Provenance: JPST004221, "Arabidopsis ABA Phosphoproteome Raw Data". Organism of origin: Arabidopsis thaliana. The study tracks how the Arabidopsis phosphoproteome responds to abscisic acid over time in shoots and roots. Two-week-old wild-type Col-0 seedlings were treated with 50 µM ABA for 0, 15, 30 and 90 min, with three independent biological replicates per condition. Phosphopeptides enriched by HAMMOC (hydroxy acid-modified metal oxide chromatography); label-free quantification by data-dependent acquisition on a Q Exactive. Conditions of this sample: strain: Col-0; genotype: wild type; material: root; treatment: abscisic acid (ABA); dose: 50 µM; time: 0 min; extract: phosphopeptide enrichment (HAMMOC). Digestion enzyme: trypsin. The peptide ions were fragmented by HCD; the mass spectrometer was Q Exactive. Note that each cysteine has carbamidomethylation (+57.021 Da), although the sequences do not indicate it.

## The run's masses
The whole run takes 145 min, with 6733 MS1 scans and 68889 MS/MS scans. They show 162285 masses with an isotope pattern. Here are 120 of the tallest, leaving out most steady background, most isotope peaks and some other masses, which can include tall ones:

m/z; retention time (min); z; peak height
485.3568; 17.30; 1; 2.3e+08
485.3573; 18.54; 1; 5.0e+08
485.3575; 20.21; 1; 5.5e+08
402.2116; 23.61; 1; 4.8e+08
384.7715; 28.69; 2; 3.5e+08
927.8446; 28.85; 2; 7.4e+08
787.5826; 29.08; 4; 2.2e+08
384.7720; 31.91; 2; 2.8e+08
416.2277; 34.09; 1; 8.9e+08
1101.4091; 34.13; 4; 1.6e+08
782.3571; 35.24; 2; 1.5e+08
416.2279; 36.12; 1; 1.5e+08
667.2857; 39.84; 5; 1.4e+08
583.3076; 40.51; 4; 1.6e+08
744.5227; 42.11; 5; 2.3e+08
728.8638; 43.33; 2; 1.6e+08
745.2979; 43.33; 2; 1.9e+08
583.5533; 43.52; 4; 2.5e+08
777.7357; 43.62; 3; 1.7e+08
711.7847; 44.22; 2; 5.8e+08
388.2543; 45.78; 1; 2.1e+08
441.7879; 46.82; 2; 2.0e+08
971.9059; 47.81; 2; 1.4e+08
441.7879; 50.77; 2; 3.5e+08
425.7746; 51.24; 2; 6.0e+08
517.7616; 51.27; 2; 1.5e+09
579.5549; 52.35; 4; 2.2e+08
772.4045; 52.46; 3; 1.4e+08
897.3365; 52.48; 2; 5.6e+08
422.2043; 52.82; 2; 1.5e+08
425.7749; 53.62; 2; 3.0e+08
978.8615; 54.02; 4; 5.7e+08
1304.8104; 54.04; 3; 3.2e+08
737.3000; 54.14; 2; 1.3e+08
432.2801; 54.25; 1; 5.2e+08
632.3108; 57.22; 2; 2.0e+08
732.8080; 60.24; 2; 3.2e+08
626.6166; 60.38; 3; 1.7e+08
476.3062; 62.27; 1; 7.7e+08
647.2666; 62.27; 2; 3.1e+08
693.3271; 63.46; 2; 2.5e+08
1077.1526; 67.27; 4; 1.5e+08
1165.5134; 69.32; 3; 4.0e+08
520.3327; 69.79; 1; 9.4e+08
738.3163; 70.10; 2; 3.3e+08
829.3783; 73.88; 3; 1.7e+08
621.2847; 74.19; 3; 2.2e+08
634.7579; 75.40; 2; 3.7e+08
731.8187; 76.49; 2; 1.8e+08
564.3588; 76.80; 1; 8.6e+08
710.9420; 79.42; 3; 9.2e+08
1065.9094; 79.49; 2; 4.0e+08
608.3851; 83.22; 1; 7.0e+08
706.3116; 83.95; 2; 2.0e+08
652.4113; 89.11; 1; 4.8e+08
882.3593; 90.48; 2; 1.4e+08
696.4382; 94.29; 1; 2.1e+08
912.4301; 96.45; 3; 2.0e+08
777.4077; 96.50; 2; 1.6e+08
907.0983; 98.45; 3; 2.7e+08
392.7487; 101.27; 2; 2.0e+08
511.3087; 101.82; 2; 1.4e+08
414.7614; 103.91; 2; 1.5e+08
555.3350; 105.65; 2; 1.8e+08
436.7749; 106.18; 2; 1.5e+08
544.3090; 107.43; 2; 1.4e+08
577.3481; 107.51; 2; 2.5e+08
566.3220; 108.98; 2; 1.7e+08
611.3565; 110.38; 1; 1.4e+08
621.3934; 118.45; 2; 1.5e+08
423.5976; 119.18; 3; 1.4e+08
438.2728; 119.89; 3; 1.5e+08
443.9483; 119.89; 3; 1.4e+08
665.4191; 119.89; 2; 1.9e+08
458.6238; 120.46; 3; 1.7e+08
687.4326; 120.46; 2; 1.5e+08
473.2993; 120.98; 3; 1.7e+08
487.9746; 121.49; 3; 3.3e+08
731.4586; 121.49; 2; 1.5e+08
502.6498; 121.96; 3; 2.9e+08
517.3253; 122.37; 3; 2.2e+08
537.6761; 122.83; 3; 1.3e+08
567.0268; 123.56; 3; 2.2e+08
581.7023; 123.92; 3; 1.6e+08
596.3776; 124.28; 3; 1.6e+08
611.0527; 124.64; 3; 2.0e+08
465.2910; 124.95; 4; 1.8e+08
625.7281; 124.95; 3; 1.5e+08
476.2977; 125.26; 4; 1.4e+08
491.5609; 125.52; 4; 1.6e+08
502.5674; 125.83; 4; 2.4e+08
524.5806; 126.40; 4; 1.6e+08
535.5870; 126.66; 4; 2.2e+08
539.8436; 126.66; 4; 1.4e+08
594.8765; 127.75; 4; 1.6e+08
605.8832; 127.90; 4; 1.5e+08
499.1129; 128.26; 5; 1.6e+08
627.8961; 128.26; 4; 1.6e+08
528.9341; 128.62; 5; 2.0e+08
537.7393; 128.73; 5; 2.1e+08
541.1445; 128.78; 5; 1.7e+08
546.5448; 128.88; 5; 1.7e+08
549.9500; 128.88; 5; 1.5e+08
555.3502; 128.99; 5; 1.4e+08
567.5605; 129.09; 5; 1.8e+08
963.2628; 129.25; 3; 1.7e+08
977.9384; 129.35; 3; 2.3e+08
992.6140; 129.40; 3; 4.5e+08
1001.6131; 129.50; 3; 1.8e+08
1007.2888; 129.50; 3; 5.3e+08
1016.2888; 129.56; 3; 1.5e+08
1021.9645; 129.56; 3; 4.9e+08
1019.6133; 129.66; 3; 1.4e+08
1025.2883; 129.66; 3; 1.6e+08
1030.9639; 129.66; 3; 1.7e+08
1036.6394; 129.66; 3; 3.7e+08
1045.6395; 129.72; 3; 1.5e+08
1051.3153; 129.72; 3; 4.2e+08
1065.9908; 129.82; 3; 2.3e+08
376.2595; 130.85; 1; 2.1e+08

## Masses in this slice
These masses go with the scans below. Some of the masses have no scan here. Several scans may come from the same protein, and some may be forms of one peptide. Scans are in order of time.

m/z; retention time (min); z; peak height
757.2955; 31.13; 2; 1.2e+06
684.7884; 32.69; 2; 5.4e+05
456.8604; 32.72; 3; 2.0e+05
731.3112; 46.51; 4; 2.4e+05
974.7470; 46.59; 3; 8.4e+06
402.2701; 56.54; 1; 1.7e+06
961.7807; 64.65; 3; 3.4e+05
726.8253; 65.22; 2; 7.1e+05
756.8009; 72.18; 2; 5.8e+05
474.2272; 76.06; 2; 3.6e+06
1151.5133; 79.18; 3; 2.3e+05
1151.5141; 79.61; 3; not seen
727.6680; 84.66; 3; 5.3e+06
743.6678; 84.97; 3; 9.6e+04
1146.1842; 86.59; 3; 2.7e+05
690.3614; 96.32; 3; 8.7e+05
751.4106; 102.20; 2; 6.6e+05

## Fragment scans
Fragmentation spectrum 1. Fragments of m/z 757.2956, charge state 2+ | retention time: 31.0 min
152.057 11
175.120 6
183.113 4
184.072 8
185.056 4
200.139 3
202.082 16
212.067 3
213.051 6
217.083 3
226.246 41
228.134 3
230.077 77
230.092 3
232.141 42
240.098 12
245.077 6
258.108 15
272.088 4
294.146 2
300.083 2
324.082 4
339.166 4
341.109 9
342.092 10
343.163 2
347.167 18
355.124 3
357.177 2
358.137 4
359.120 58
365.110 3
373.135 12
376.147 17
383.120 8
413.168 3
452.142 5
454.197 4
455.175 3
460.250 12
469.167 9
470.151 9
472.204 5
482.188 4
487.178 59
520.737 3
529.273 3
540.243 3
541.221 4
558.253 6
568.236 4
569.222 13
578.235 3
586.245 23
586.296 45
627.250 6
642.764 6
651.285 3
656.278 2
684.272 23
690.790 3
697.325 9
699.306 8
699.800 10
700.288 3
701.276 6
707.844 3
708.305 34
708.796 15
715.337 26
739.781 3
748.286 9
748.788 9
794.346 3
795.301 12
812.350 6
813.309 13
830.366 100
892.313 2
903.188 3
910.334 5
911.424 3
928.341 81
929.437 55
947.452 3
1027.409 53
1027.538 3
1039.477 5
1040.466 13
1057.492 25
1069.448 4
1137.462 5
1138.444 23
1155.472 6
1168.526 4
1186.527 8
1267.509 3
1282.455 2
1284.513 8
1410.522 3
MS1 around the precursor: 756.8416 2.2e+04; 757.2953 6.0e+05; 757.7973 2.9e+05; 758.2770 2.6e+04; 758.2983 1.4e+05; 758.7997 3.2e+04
Leading candidate: NDEQVDEGS[+79.9663]LDGR (prob. 99%)
Peak identities: 175.120 y1; 200.139 int. QV-28; 202.082 a2; 212.067 b2-18; 213.051 b2-17; 217.083 int. DE-28; 228.134 int. QV; 230.077 b2; 232.141 y2; 240.098 int. EQ-18; 245.077 int. DE; 258.108 int. EQ; 339.166 int. EQV-18; 341.109 b3-18; 342.092 b3-17; 343.163 int. QVD; 347.167 y3; 355.124 int. DEQ-18; 357.177 int. EQV; 359.120 b3; 373.135 int. DEQ; 460.250 y4; 469.167 b4-18; 470.151 b4-17; 472.204 int. DEQV; 487.178 b4; 529.273 y5-98; 558.253 a5; 568.236 b5-18; 569.222 b5-17; 578.235 y10^2; 586.245 b5; 586.296 y6-98; 627.250 y5; 642.764 y11^2; 651.285 y12-98^2; 684.272 y6; 701.276 b6; 708.305 prec-98^2; 715.337 y7-98; 748.286 prec-18^2; 748.788 prec-17^2; 795.301 y7-18; 813.309 y7; 830.366 y8-98; 910.334 y8-18; 928.341 y8; 929.437 y9-98; 1027.409 y9; 1057.492 y10-98; 1069.448 b10-98; 1137.462 y10-18; 1138.444 y10-17; 1155.472 y10; 1186.527 y11-98; 1282.455 b11; 1284.513 y11

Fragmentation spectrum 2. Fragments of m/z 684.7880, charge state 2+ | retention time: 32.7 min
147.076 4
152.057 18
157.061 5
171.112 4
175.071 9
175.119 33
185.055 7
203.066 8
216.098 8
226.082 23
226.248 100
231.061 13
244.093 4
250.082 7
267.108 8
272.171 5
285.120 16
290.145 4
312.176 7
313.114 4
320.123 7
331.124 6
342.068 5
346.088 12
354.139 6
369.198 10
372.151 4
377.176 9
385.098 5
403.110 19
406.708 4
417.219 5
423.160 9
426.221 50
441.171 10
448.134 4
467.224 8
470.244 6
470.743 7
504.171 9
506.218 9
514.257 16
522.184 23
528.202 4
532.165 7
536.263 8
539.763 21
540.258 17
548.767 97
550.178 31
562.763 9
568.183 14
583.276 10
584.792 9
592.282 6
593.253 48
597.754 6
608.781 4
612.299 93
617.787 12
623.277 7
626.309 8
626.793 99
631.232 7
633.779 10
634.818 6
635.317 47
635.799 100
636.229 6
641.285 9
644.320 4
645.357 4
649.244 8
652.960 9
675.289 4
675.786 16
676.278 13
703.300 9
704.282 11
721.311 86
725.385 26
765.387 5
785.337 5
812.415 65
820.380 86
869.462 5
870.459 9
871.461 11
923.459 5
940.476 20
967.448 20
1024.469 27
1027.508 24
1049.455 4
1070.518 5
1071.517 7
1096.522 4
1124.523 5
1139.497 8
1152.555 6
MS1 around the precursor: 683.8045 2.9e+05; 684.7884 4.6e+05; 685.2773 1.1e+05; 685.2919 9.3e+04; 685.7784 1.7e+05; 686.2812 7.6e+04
Leading candidate: SSS[+79.9663]SQSIWGGHR (prob. 99%)
Peak identities: 147.076 a2; 157.061 b2-18; 175.071 b2; 175.119 y1; 244.093 b3-98; 312.176 y2; 331.124 b4-98; 342.068 b3; 369.198 y3; 406.708 y7^2; 426.221 y4; 470.743 y8^2; 514.257 y9^2; 548.767 y10-98^2; 592.282 y11-98^2; 597.754 y10^2; 612.299 y5; 635.799 prec-98^2; 675.786 prec-18^2; 676.278 prec-17^2; 725.385 y6; 812.415 y7; 923.459 y8-17; 940.476 y8; 1027.508 y9; 1096.522 y10-98

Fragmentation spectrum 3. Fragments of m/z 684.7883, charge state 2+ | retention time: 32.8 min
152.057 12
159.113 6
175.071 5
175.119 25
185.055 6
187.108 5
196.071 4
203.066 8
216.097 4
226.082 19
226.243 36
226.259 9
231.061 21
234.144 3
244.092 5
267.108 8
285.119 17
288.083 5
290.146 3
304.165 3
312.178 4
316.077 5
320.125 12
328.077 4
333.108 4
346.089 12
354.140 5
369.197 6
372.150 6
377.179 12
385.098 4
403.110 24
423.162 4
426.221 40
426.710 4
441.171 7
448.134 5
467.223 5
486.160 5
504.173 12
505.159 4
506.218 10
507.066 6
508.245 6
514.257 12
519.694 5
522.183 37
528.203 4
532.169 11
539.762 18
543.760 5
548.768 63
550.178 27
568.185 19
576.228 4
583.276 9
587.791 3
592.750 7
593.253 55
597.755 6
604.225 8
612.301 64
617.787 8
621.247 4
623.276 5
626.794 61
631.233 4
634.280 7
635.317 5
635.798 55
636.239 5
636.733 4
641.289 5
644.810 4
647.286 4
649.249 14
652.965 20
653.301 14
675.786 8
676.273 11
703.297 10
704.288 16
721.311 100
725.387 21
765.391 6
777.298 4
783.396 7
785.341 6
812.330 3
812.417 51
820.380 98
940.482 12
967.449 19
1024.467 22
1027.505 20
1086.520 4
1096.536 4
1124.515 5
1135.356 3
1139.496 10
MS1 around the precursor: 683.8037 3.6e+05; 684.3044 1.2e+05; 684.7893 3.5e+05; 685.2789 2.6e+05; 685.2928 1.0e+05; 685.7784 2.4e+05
Same precursor as scan 2 and at about the same time. Shared peaks include scan 2's y4, y5, y6, y7, y8, y9, y9^2 and y10^2.
Leading candidate: SSS[+79.9663]SQSIWGGHR (prob. 99%)
Peak identities: 175.071 b2; 175.119 y1; 244.092 b3-98; 312.178 y2; 369.197 y3; 426.221 y4; 514.257 y9^2; 548.768 y10-98^2; 597.755 y10^2; 612.301 y5; 635.798 prec-98^2; 675.786 prec-18^2; 676.273 prec-17^2; 725.387 y6; 812.417 y7; 940.482 y8; 1027.505 y9; 1096.536 y10-98

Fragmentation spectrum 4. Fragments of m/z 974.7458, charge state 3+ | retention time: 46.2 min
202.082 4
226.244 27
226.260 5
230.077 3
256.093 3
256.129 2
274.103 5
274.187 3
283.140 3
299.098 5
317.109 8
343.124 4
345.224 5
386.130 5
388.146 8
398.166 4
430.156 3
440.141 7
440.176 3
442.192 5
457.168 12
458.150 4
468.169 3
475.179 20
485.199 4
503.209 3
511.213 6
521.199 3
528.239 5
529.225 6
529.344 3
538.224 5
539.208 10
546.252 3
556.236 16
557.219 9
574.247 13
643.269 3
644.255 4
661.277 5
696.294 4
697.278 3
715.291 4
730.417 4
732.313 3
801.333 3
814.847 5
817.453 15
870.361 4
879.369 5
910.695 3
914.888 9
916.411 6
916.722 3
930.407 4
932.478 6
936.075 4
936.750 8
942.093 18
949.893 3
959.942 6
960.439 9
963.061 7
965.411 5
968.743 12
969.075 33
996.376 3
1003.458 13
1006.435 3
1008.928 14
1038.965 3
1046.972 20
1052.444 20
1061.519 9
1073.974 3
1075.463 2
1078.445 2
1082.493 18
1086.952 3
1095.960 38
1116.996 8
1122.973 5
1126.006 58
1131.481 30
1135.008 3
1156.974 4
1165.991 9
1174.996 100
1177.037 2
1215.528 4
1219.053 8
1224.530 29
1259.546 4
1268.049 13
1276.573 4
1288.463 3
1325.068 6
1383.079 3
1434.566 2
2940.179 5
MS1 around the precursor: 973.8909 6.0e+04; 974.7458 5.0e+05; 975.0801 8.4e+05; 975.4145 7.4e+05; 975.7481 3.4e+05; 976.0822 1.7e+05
Leading candidate: ASDNSVSASSSTAERES[+79.9663]DEDSSNALAVR (prob. 99%)
Peak identities: 202.082 int. NS; 230.077 int. DN; 256.093 b3-18; 274.103 b3; 274.187 y2; 299.098 int. SDN-18; 317.109 int. SDN; 345.224 y3; 388.146 b4; 457.168 b5-18; 458.150 b5-17; 475.179 b5; 529.344 y5; 546.252 a6; 556.236 b6-18; 557.219 b6-17; 574.247 b6; 643.269 b7-18; 644.255 b7-17; 661.277 b7; 715.291 b8-17; 730.417 y7; 732.313 b8; 801.333 b9-18; 814.847 y14^2; 817.453 y8; 870.361 y15-18^2; 879.369 y15^2; 914.888 y16^2; 932.478 y9; 942.093 prec-98^3; 959.942 y18-98^2; 960.439 y18-98^2 13C; 965.411 y17^2; 968.743 prec-18^3; 969.075 prec-17^3; 1003.458 y19-98^2; 1008.928 y18^2; 1046.972 y20-98^2; 1052.444 y19^2; 1061.519 y10; 1082.493 y21-98^2; 1086.952 y20-18^2; 1095.960 y20^2; 1122.973 y21-17^2; 1126.006 y22-98^2; 1131.481 y21^2; 1165.991 y22-18^2; 1174.996 y22^2; 1215.528 y23-18^2; 1219.053 y24-98^2; 1224.530 y23^2; 1268.049 y24^2; 1325.068 y25^2

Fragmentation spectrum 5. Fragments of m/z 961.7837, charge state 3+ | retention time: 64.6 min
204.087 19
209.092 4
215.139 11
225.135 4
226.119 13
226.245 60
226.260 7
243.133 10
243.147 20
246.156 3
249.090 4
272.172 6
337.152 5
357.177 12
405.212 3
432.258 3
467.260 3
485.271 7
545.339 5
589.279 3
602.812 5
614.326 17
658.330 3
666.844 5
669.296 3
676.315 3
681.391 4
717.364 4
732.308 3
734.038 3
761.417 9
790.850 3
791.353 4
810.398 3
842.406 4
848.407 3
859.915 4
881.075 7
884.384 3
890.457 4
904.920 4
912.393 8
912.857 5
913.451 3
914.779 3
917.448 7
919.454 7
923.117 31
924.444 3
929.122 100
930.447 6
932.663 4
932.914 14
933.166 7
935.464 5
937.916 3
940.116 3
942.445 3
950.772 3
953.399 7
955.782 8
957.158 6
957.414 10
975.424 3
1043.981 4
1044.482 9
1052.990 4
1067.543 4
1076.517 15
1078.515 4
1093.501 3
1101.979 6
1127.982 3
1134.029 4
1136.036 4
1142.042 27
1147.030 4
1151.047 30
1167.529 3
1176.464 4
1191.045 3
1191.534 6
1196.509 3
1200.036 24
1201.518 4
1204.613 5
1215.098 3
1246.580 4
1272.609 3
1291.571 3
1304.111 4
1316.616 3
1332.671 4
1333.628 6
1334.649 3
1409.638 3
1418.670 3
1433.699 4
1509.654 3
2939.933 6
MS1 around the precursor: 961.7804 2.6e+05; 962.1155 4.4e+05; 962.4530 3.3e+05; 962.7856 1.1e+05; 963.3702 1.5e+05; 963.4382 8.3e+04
Leading candidate: LENKPVGEEASS[+79.9663]ETQKDAESELSVAR (prob. 50%); LENKPVGEEAS[+79.9663]SETQKDAESELSVAR (prob. 45%)
These differ only in where the modification sits.
Peak identities (top candidate): 215.139 a2; 243.133 b2; 243.147 int. NK; 246.156 y2; 357.177 b3; 432.258 y4; 467.260 b4-18; 485.271 b4; 545.339 y5; 602.812 y11^2; 658.330 y12-17^2; 666.844 y12^2; 681.391 b6; 717.364 y13^2; 761.417 y7; 859.915 y16-98^2; 881.075 y24^3; 890.457 y8; 929.122 prec-98^3; 953.399 b17-17^2; 955.782 prec-18^3; 1052.990 y20-98^2; 1067.543 b10; 1076.517 y10; 1101.979 y20^2; 1151.047 y22-98^2; 1191.045 y22-18^2; 1191.534 y22-17^2; 1200.036 y22^2; 1204.613 y11; 1215.098 y23-98^2; 1332.671 y12

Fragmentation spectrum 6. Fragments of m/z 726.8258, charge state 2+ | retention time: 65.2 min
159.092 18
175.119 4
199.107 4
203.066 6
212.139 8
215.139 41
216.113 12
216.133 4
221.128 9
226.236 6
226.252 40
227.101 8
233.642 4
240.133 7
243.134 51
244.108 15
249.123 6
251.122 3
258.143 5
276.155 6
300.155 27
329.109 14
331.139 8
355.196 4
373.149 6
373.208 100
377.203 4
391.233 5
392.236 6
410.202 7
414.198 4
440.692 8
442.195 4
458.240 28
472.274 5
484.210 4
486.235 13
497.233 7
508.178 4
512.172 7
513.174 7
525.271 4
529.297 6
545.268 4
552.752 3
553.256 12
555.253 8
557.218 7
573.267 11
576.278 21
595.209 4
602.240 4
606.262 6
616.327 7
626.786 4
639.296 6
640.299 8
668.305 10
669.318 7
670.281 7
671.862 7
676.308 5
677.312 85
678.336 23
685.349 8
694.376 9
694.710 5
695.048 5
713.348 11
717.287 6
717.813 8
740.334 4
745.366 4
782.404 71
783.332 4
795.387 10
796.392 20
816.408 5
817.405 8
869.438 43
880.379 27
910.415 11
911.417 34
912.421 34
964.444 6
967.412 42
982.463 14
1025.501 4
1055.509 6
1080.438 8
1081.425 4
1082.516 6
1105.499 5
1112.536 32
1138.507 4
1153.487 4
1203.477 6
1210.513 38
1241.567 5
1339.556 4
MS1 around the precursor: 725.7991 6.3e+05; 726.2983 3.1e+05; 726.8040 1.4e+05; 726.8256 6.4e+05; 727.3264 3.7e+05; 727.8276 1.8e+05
Leading candidate: IEGWSPS[+79.9663]SGVPEK (prob. 95%)
Peak identities: 159.092 imm. W; 199.107 int. PE-28; 215.139 a2; 216.113 int. GW-28; 227.101 int. PE; 243.134 b2; 244.108 int. GW; 258.143 y2-18; 276.155 y2; 300.155 b3; 331.139 int. GWS; 355.196 y3-18; 373.149 int. EGW; 373.208 y3; 440.692 y8^2; 458.240 a4; 472.274 y4; 484.210 y9^2; 486.235 b4; 508.178 int. PS[+79.9663]SGV; 529.297 y5; 545.268 a5; 555.253 b5-18; 573.267 b5; 616.327 y6; 670.281 y12^2; 685.349 y7-98; 717.813 prec-18^2; 782.404 y8-98; 783.332 y7; 869.438 y9-98; 880.379 y8; 967.412 y9; 982.463 b10-98; 1055.509 y10-98; 1080.438 b10; 1112.536 y11-98; 1153.487 y10; 1210.513 y11; 1241.567 y12-98; 1339.556 y12

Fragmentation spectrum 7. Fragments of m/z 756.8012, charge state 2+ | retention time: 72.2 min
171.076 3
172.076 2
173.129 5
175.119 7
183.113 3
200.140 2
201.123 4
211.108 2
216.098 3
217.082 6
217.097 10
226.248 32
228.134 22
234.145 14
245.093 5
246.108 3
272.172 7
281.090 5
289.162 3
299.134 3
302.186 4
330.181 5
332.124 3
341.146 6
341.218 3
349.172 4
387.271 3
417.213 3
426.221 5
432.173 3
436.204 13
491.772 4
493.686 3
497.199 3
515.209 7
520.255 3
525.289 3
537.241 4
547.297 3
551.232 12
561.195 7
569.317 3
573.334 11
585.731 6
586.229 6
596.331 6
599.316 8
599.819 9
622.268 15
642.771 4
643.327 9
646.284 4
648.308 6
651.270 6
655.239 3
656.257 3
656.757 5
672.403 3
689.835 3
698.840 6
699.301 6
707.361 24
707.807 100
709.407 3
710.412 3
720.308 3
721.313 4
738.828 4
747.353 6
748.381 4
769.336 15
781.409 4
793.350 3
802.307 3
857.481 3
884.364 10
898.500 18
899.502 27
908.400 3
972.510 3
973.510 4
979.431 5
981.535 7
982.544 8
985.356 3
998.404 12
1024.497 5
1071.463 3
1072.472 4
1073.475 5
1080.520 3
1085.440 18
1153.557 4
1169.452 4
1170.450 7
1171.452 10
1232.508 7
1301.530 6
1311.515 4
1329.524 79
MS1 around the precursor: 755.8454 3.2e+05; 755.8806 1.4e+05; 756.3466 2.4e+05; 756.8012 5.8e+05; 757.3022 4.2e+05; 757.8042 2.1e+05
Leading candidate: IS[+79.9663]FSNDFADSDSK (prob. 99%)
Peak identities: 183.113 b2-98; 234.145 y2; 281.090 b2; 330.181 b3-98; 349.172 y3; 417.213 b4-98; 436.204 y4; 551.232 y5; 622.268 y6; 646.284 b6-98; 651.270 y12-98^2; 707.807 prec-98^2; 769.336 y7; 793.350 b7-98; 884.364 y8; 998.404 y9; 1085.440 y10; 1232.508 y11; 1301.530 y12-98

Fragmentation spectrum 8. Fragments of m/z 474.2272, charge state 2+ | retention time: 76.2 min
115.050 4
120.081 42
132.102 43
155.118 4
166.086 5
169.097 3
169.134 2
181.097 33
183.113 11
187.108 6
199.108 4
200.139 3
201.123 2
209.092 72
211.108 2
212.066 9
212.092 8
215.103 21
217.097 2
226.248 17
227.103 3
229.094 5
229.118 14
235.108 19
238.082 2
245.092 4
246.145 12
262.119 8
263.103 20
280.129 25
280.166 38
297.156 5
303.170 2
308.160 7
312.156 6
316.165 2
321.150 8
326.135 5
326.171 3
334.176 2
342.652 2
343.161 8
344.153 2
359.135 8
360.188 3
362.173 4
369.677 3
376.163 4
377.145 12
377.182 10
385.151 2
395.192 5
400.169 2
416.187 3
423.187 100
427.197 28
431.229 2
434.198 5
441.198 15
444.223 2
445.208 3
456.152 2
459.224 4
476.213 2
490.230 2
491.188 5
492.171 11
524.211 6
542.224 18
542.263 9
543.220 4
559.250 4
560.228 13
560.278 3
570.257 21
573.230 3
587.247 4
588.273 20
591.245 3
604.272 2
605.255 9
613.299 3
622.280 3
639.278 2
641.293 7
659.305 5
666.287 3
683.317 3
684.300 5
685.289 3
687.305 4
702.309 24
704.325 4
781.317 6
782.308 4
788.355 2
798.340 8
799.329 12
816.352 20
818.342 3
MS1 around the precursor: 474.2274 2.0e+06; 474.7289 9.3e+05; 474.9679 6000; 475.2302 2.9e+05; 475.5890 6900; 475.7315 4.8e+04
Leading candidate: EPVDFNNL (prob. 99%)
Peak identities: 120.081 imm. F; 132.102 y1; 187.108 int. VD-28; 199.108 a2; 209.092 b2-18; 215.103 int. VD; 227.103 b2; 229.094 int. NN; 229.118 y2-17; 235.108 int. DF-28; 246.145 y2; 262.119 int. FN; 263.103 int. DF; 308.160 b3-18; 312.156 int. PVD; 326.171 b3; 343.161 y3-17; 360.188 y3; 362.173 int. VDF; 376.163 int. FNN; 377.145 int. DFN; 423.187 b4-18; 441.198 b4; 459.224 int. PVDF; 476.213 int. VDFN; 490.230 y4-17; 491.188 int. DFNN; 570.257 b5-18; 588.273 b5; 604.272 y5-18; 605.255 y5-17; 622.280 y5; 684.300 b6-18; 685.289 b6-17; 702.309 b6; 704.325 y6-17; 788.355 a7; 798.340 b7-18; 799.329 b7-17; 816.352 b7

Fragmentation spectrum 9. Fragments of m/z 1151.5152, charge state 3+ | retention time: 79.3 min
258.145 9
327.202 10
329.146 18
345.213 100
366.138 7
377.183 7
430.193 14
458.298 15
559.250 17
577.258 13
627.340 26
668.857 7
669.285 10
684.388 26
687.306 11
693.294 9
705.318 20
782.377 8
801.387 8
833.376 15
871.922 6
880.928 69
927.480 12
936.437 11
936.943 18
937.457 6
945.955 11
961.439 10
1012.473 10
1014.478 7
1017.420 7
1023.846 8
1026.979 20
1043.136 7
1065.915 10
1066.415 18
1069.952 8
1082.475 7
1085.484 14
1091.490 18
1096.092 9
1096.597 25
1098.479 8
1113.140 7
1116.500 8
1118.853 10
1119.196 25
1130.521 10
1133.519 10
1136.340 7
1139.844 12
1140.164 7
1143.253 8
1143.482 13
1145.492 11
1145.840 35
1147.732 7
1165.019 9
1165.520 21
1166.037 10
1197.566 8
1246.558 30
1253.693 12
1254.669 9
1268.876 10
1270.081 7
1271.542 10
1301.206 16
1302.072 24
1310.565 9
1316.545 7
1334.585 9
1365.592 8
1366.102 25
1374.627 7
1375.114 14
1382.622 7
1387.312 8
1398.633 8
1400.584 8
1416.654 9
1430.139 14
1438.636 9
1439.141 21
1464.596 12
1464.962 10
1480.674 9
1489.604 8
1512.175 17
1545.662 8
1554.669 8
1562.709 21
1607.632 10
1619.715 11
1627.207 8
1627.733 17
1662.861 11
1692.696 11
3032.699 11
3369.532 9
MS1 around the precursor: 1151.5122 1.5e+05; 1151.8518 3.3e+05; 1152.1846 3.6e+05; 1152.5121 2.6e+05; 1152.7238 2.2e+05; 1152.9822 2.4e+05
Leading candidate: AQETFQQQYM[+15.9949]EYEPTGAT[+79.9663]PTKNEPEIPTK (prob. 90%)
Peak identities: 327.202 y3-18; 329.146 b3; 345.213 y3; 377.183 int. TFQ; 430.193 b4; 458.298 y4; 559.250 b5-18; 577.258 b5; 627.340 y11^2; 668.857 y12-98^2; 684.388 y6; 687.306 b6-18; 705.318 b6; 833.376 b7; 871.922 y16-18^2; 880.928 y16^2; 927.480 y8; 936.437 y17-18^2; 936.943 y17-17^2; 961.439 b8; 1026.979 y18^2; 1082.475 y19-18^2; 1091.490 y19^2; 1118.853 prec-98^3; 1119.196 prec-98^3 13C; 1145.492 prec-18^3; 1145.840 prec-17^3; 1165.019 y20^2; 1165.520 y20^2 13C; 1197.566 y21-98^2; 1246.558 y21^2; 1253.693 y11; 1271.542 b10; 1302.072 y22-17^2; 1310.565 y22^2; 1365.592 y23-18^2; 1366.102 y23-17^2; 1374.627 y23^2; 1400.584 b11; 1416.654 y12-18; 1430.139 y24-17^2; 1438.636 y24^2; 1439.141 y24^2 13C; 1489.604 b25-17^2; 1512.175 y25^2; 1545.662 b12-18; 1554.669 b26^2; 1562.709 y26^2; 1627.207 y27^2; 1662.861 y16-98; 1692.696 b13

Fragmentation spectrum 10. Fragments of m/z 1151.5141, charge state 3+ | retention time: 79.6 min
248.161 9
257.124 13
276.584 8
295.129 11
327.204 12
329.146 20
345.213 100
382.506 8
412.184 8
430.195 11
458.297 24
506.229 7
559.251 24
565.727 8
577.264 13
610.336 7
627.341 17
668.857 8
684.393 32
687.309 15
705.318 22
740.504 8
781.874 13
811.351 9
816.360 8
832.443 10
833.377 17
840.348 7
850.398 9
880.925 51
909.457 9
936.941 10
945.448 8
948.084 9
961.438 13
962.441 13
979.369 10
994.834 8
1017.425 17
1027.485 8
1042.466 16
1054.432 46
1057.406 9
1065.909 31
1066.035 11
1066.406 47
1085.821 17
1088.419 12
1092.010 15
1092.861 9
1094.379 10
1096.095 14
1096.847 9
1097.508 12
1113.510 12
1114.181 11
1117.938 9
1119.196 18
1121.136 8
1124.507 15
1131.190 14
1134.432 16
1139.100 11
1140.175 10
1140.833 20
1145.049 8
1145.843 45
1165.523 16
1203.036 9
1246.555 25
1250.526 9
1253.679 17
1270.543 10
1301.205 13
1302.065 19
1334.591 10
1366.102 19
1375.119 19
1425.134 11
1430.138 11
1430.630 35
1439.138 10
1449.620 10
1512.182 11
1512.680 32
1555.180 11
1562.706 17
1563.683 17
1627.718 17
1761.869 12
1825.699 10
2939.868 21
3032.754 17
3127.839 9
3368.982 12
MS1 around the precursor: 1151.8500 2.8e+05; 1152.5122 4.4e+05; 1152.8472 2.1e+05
The same precursor as scan 9 and at about the same time. Shared peaks include scan 9's y4, y6, y11, y11^2, y16^2, y21^2, y25^2 and y26^2.
Leading candidate: AQETFQQQYM[+15.9949]EYEPTGAT[+79.9663]PTKNEPEIPTK (prob. 98%)
Peak identities: 248.161 y2; 257.124 int. QQ; 327.204 y3-18; 329.146 b3; 345.213 y3; 412.184 b4-18; 430.195 b4; 458.297 y4; 559.251 b5-18; 577.264 b5; 627.341 y11^2; 668.857 y12-98^2; 684.393 y6; 687.309 b6-18; 705.318 b6; 781.874 y14^2; 816.360 b7-17; 833.377 b7; 880.925 y16^2; 909.457 y8-18; 936.941 y17-17^2; 945.448 y17^2; 961.438 b8; 962.441 b8 13C; 1124.507 b9; 1145.843 prec-17^3; 1246.555 y21^2; 1253.679 y11; 1302.065 y22-17^2; 1366.102 y23-17^2; 1430.138 y24-17^2; 1430.630 y24-17^2 13C; 1512.182 y25^2; 1512.680 y25^2 13C; 1562.706 y26^2

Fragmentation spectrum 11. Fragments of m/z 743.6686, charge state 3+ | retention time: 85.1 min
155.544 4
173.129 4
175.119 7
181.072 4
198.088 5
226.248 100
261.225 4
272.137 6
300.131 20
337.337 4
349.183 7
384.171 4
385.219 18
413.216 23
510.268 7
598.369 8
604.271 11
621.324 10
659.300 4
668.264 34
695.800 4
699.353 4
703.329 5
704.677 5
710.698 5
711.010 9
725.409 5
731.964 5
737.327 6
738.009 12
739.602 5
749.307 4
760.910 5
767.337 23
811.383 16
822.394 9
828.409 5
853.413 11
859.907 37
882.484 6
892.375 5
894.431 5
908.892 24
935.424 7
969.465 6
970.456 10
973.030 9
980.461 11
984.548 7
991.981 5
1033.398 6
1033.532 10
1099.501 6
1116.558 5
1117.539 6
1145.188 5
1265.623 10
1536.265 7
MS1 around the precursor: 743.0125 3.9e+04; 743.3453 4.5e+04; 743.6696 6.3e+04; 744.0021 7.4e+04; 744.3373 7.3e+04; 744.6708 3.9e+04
Leading candidate: LGGGGAPPPLTDYS[+79.9663]VVGM[+15.9949]DSSR (prob. 90%)
Peak identities: 175.119 y1; 349.183 y3; 384.171 y7^2; 385.219 a6; 413.216 b6; 510.268 b7; 604.271 y6-64; 621.324 int. PPPLTD; 668.264 y6; 711.010 prec-98^3; 767.337 y7; 811.383 y15-98^2; 859.907 y16-98^2; 908.892 y16^2; 935.424 y9-98; 1033.398 y9; 1033.532 b12; 1265.623 b14-98

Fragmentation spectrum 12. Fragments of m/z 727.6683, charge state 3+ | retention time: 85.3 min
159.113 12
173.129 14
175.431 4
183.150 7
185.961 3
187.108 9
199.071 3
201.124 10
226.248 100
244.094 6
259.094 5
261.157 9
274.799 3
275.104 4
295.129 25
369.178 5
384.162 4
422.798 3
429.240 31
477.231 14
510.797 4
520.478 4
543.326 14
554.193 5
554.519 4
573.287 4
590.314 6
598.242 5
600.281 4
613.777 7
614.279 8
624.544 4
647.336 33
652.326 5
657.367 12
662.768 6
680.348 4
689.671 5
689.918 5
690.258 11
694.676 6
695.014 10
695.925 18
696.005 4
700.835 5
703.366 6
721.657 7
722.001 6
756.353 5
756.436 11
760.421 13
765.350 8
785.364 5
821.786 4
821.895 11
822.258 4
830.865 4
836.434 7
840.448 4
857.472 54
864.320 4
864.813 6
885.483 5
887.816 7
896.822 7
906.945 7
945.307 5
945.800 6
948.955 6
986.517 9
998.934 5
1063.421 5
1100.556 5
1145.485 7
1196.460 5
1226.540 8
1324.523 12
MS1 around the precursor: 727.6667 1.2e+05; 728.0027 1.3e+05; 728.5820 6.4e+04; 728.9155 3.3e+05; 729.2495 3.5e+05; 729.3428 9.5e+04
Leading candidate: VSGSEHGFS[+79.9663]LNEPLGISENK (prob. 55%); VSGS[+79.9663]EHGFSLNEPLGISENK (prob. 30%)
These differ only in where the modification sits.
Peak identities (top candidate): 159.113 a2; 187.108 b2; 261.157 y2; 429.240 y8^2; 477.231 y4; 573.287 y5-17; 590.314 y5; 598.242 b11^2; 613.777 b12-98^2; 614.279 b12-98^2 13C; 647.336 y6; 662.768 b12^2; 695.014 prec-98^3; 721.657 prec-18^3; 760.421 y7; 840.448 y8-17; 857.472 y8; 948.955 y18-98^2; 986.517 y9; 1063.421 b10-18; 1100.556 y10; 1226.540 b12-98; 1324.523 b12

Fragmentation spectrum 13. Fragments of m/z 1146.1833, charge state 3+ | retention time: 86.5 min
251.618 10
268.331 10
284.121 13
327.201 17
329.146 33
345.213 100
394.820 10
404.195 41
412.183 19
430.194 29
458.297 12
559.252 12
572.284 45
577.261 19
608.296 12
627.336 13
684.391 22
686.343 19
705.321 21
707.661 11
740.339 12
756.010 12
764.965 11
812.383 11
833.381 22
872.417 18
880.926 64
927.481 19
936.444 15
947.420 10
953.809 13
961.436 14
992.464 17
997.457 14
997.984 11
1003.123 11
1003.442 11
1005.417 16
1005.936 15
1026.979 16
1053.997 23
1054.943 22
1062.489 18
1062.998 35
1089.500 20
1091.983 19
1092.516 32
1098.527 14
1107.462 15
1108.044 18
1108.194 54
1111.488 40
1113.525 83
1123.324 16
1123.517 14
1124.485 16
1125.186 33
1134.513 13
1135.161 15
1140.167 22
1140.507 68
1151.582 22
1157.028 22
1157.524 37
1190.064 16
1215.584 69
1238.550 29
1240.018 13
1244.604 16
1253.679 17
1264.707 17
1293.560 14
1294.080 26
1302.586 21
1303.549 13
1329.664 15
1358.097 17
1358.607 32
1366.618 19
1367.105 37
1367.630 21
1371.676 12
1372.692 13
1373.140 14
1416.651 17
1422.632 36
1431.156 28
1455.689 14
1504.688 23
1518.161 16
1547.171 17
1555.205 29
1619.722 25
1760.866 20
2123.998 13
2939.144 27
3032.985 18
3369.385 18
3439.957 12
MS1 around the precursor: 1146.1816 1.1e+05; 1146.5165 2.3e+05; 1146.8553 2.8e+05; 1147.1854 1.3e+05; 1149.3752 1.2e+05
Relative to scan 10, the neutral mass is about 15.99 Da lighter. Shared peaks include scan 10's b8, b9, y3, y4, y6, y11, y11^2 and y16^2. Moved by the same mass, divided by the ion's charge: that scan's y21^2 to 1238.550.
Leading candidate: AQETFQQQYMEYEPTGAT[+79.9663]PTKNEPEIPTK (prob. 75%); AQETFQQQYMEYEPT[+79.9663]GATPTKNEPEIPTK (prob. 20%)
These differ only in where the modification sits.
Peak identities (top candidate): 327.201 y3-18; 329.146 b3; 345.213 y3; 404.195 int. FQQ; 412.183 b4-18; 430.194 b4; 458.297 y4; 559.252 b5-18; 577.261 b5; 627.336 y11^2; 684.391 y6; 705.321 b6; 833.381 b7; 872.417 y16-17^2; 880.926 y16^2; 927.481 y8; 936.444 y17-18^2; 961.436 b8; 1026.979 y18^2; 1107.462 b9-17; 1108.044 y20-98^2; 1113.525 prec-98^3; 1124.485 b9; 1140.167 prec-18^3; 1140.507 prec-17^3; 1157.028 y20^2; 1157.524 y20^2 13C; 1238.550 y21^2; 1253.679 y11; 1293.560 y22-18^2; 1294.080 y22-17^2; 1302.586 y22^2; 1303.549 b22-18^2; 1358.097 y23-17^2; 1358.607 y23-17^2 13C; 1366.618 y23^2; 1760.866 y16

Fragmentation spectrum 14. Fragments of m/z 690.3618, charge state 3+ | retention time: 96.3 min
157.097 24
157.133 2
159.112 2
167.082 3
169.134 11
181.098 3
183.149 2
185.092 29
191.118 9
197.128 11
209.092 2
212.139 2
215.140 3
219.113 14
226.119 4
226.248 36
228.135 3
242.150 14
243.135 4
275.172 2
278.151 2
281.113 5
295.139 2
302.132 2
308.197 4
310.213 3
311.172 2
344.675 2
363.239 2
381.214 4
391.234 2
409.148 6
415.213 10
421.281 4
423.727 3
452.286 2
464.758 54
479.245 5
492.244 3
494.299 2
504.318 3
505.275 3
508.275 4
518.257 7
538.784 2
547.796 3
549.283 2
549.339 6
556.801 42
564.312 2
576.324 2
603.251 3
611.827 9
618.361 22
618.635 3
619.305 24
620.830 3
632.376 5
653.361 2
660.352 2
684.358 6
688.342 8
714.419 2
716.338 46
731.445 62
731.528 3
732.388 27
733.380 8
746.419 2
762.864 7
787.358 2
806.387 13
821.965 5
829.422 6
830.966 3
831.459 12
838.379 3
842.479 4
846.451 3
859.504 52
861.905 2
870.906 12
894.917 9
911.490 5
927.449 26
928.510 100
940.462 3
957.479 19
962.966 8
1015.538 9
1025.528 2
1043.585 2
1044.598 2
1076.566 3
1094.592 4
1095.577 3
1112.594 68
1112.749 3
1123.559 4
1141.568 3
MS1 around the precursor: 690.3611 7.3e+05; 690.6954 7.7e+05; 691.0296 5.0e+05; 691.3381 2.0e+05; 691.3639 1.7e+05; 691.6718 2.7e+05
Leading candidate: LNT[+79.9663]PPLLQPSPVITNQEK (prob. 99%)
Peak identities: 157.097 int. PS-28; 167.082 int. PS-18; 169.134 int. PV-28; 185.092 int. PS; 197.128 int. PV; 215.140 int. IT; 226.119 int. QP; 228.135 b2; 242.150 int. LQ; 308.197 int. PPL; 310.213 int. PVI; 311.172 b3-98; 381.214 int. PSPV; 409.148 b3; 421.281 int. PPLL; 452.286 int. PLLQ; 464.758 y8^2; 494.299 int. PSPVI; 505.275 b5-98; 508.275 y9^2; 518.257 y4; 547.796 y10-18^2; 549.339 int. PPLLQ; 556.801 y10^2; 603.251 b5; 611.827 y11-18^2; 618.361 b6-98; 619.305 y5; 620.830 y11^2; 653.361 int. PVITNQ; 684.358 prec-18^3; 688.342 a6; 716.338 b6; 731.445 b7-98; 732.388 y6; 821.965 y15-18^2; 829.422 b7; 830.966 y15^2; 831.459 y7; 859.504 b8-98; 911.490 y8-17; 928.510 y8; 940.462 b8-17; 957.479 b8; 1015.538 y9; 1043.585 b10-98; 1094.592 y10-18; 1095.577 y10-17; 1112.594 y10; 1123.559 b10-18; 1141.568 b10

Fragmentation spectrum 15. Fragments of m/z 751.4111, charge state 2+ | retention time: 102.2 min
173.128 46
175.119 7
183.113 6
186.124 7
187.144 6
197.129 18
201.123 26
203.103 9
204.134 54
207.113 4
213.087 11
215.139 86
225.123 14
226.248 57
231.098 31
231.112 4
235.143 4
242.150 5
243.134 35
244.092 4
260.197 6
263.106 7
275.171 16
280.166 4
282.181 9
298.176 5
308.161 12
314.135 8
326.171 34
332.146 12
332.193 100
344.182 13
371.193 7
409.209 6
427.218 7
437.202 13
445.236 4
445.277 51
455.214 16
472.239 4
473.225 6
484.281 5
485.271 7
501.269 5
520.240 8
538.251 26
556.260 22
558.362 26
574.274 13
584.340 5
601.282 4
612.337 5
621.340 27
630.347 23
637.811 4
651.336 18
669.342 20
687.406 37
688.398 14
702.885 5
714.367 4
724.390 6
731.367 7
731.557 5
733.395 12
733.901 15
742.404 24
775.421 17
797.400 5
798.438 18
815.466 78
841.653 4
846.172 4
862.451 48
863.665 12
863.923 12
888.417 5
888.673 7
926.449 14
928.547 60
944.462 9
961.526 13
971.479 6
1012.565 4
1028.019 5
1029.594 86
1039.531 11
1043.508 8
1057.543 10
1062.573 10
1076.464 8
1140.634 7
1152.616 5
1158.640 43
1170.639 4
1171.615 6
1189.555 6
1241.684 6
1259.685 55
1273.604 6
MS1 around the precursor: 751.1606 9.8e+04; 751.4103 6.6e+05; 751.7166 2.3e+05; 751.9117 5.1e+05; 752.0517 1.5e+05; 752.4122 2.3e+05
Leading candidate: ELTETLQEIIGAGK (prob. 99%)
Peak identities: 186.124 y2-18; 203.103 int. TE-28; 204.134 y2; 213.087 int. TE-18; 215.139 a2; 225.123 b2-18; 231.098 int. TE; 242.150 int. LQ; 243.134 b2; 275.171 y3; 314.135 int. TET-18; 326.171 b3-18; 332.146 int. TET; 332.193 y4; 344.182 b3; 371.193 int. LQE; 445.277 y5; 455.214 b4-18; 472.239 int. ETLQ; 473.225 b4; 484.281 int. LQEI; 556.260 b5-18; 558.362 y6; 574.274 b5; 621.340 y12-18^2; 630.347 y12^2; 669.342 b6-18; 687.406 y7; 742.404 prec-18^2; 797.400 b7-18; 798.438 y8-17; 815.466 y8; 926.449 b8-18; 928.547 y9; 944.462 b8; 1012.565 y10-17; 1029.594 y10; 1039.531 b9-18; 1057.543 b9; 1140.634 y11-18; 1152.616 b10-18; 1158.640 y11; 1241.684 y12-18; 1259.685 y12
Probable co-eluting peptide: VTVANVESGGEFTVSSAEDILK [z=3] - 201.123 b2; 260.197 y2; 485.271 b5; 584.340 b6; 775.421 y7; 862.451 y8; 961.526 y9; 1043.508 b11; 1062.573 y10

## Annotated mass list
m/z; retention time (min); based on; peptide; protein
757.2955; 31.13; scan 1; NDEQVDEGS[+79.9663]LDGR; UPL2
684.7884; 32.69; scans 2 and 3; SSS[+79.9663]SQSIWGGHR; UPL2
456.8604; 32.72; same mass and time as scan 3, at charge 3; SSS[+79.9663]SQSIWGGHR; UPL2
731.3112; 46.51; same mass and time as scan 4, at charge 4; ASDNSVSASSSTAERES[+79.9663]DEDSSNALAVR; UPL2
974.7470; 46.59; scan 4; ASDNSVSASSSTAERES[+79.9663]DEDSSNALAVR; UPL2
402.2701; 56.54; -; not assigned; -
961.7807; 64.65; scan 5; LENKPVGEEASS[+79.9663]ETQKDAESELSVAR (site uncertain); UPL2
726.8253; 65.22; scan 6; IEGWSPS[+79.9663]SGVPEK; UPL2 (or a close relative)
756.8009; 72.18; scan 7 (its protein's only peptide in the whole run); IS[+79.9663]FSNDFADSDSK; hypothetical protein (A0A384LIR2) (rests on one peptide)
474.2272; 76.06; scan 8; EPVDFNNL; At5g13450
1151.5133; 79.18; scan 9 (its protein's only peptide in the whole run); AQETFQQQYM[+15.9949]EYEPTGAT[+79.9663]PTKNEPEIPTK; KIN5C (rests on one peptide)
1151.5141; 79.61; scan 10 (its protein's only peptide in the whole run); AQETFQQQYM[+15.9949]EYEPTGAT[+79.9663]PTKNEPEIPTK; KIN5C (rests on one peptide)
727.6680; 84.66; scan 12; VSGSEHGFS[+79.9663]LNEPLGISENK (site uncertain); UPL2 (or a close relative)
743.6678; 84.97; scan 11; LGGGGAPPPLTDYS[+79.9663]VVGM[+15.9949]DSSR; UPL2
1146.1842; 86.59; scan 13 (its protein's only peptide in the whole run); AQETFQQQYMEYEPTGAT[+79.9663]PTKNEPEIPTK (site uncertain); KIN5C (rests on one peptide)
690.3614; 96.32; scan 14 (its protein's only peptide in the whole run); LNT[+79.9663]PPLLQPSPVITNQEK; P-loop containing nucleoside triphosphate hydrolases superfamily protein (F4INB5) (rests on one peptide)
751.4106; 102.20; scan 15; ELTETLQEIIGAGK; At5g13450

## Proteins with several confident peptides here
- Scans 1, 2, 3, 4, 5, 6, 11 and 12: 7 peptides of E3 ubiquitin-protein ligase UPL2 (UPL2, Q8H0T4). These scans cover residues 892-919, 928-939, 1702-1721, 2350-2371, 2574-2586 and 2954-2992 of its 3658 residues. 2 of the peptides could also come from a close relative.
- Scans 8 and 15: 2 peptides of ATP synthase subunit O, mitochondrial (At5g13450, Q96251). These scans cover residues 176-189 and 231-238 of its 238 residues.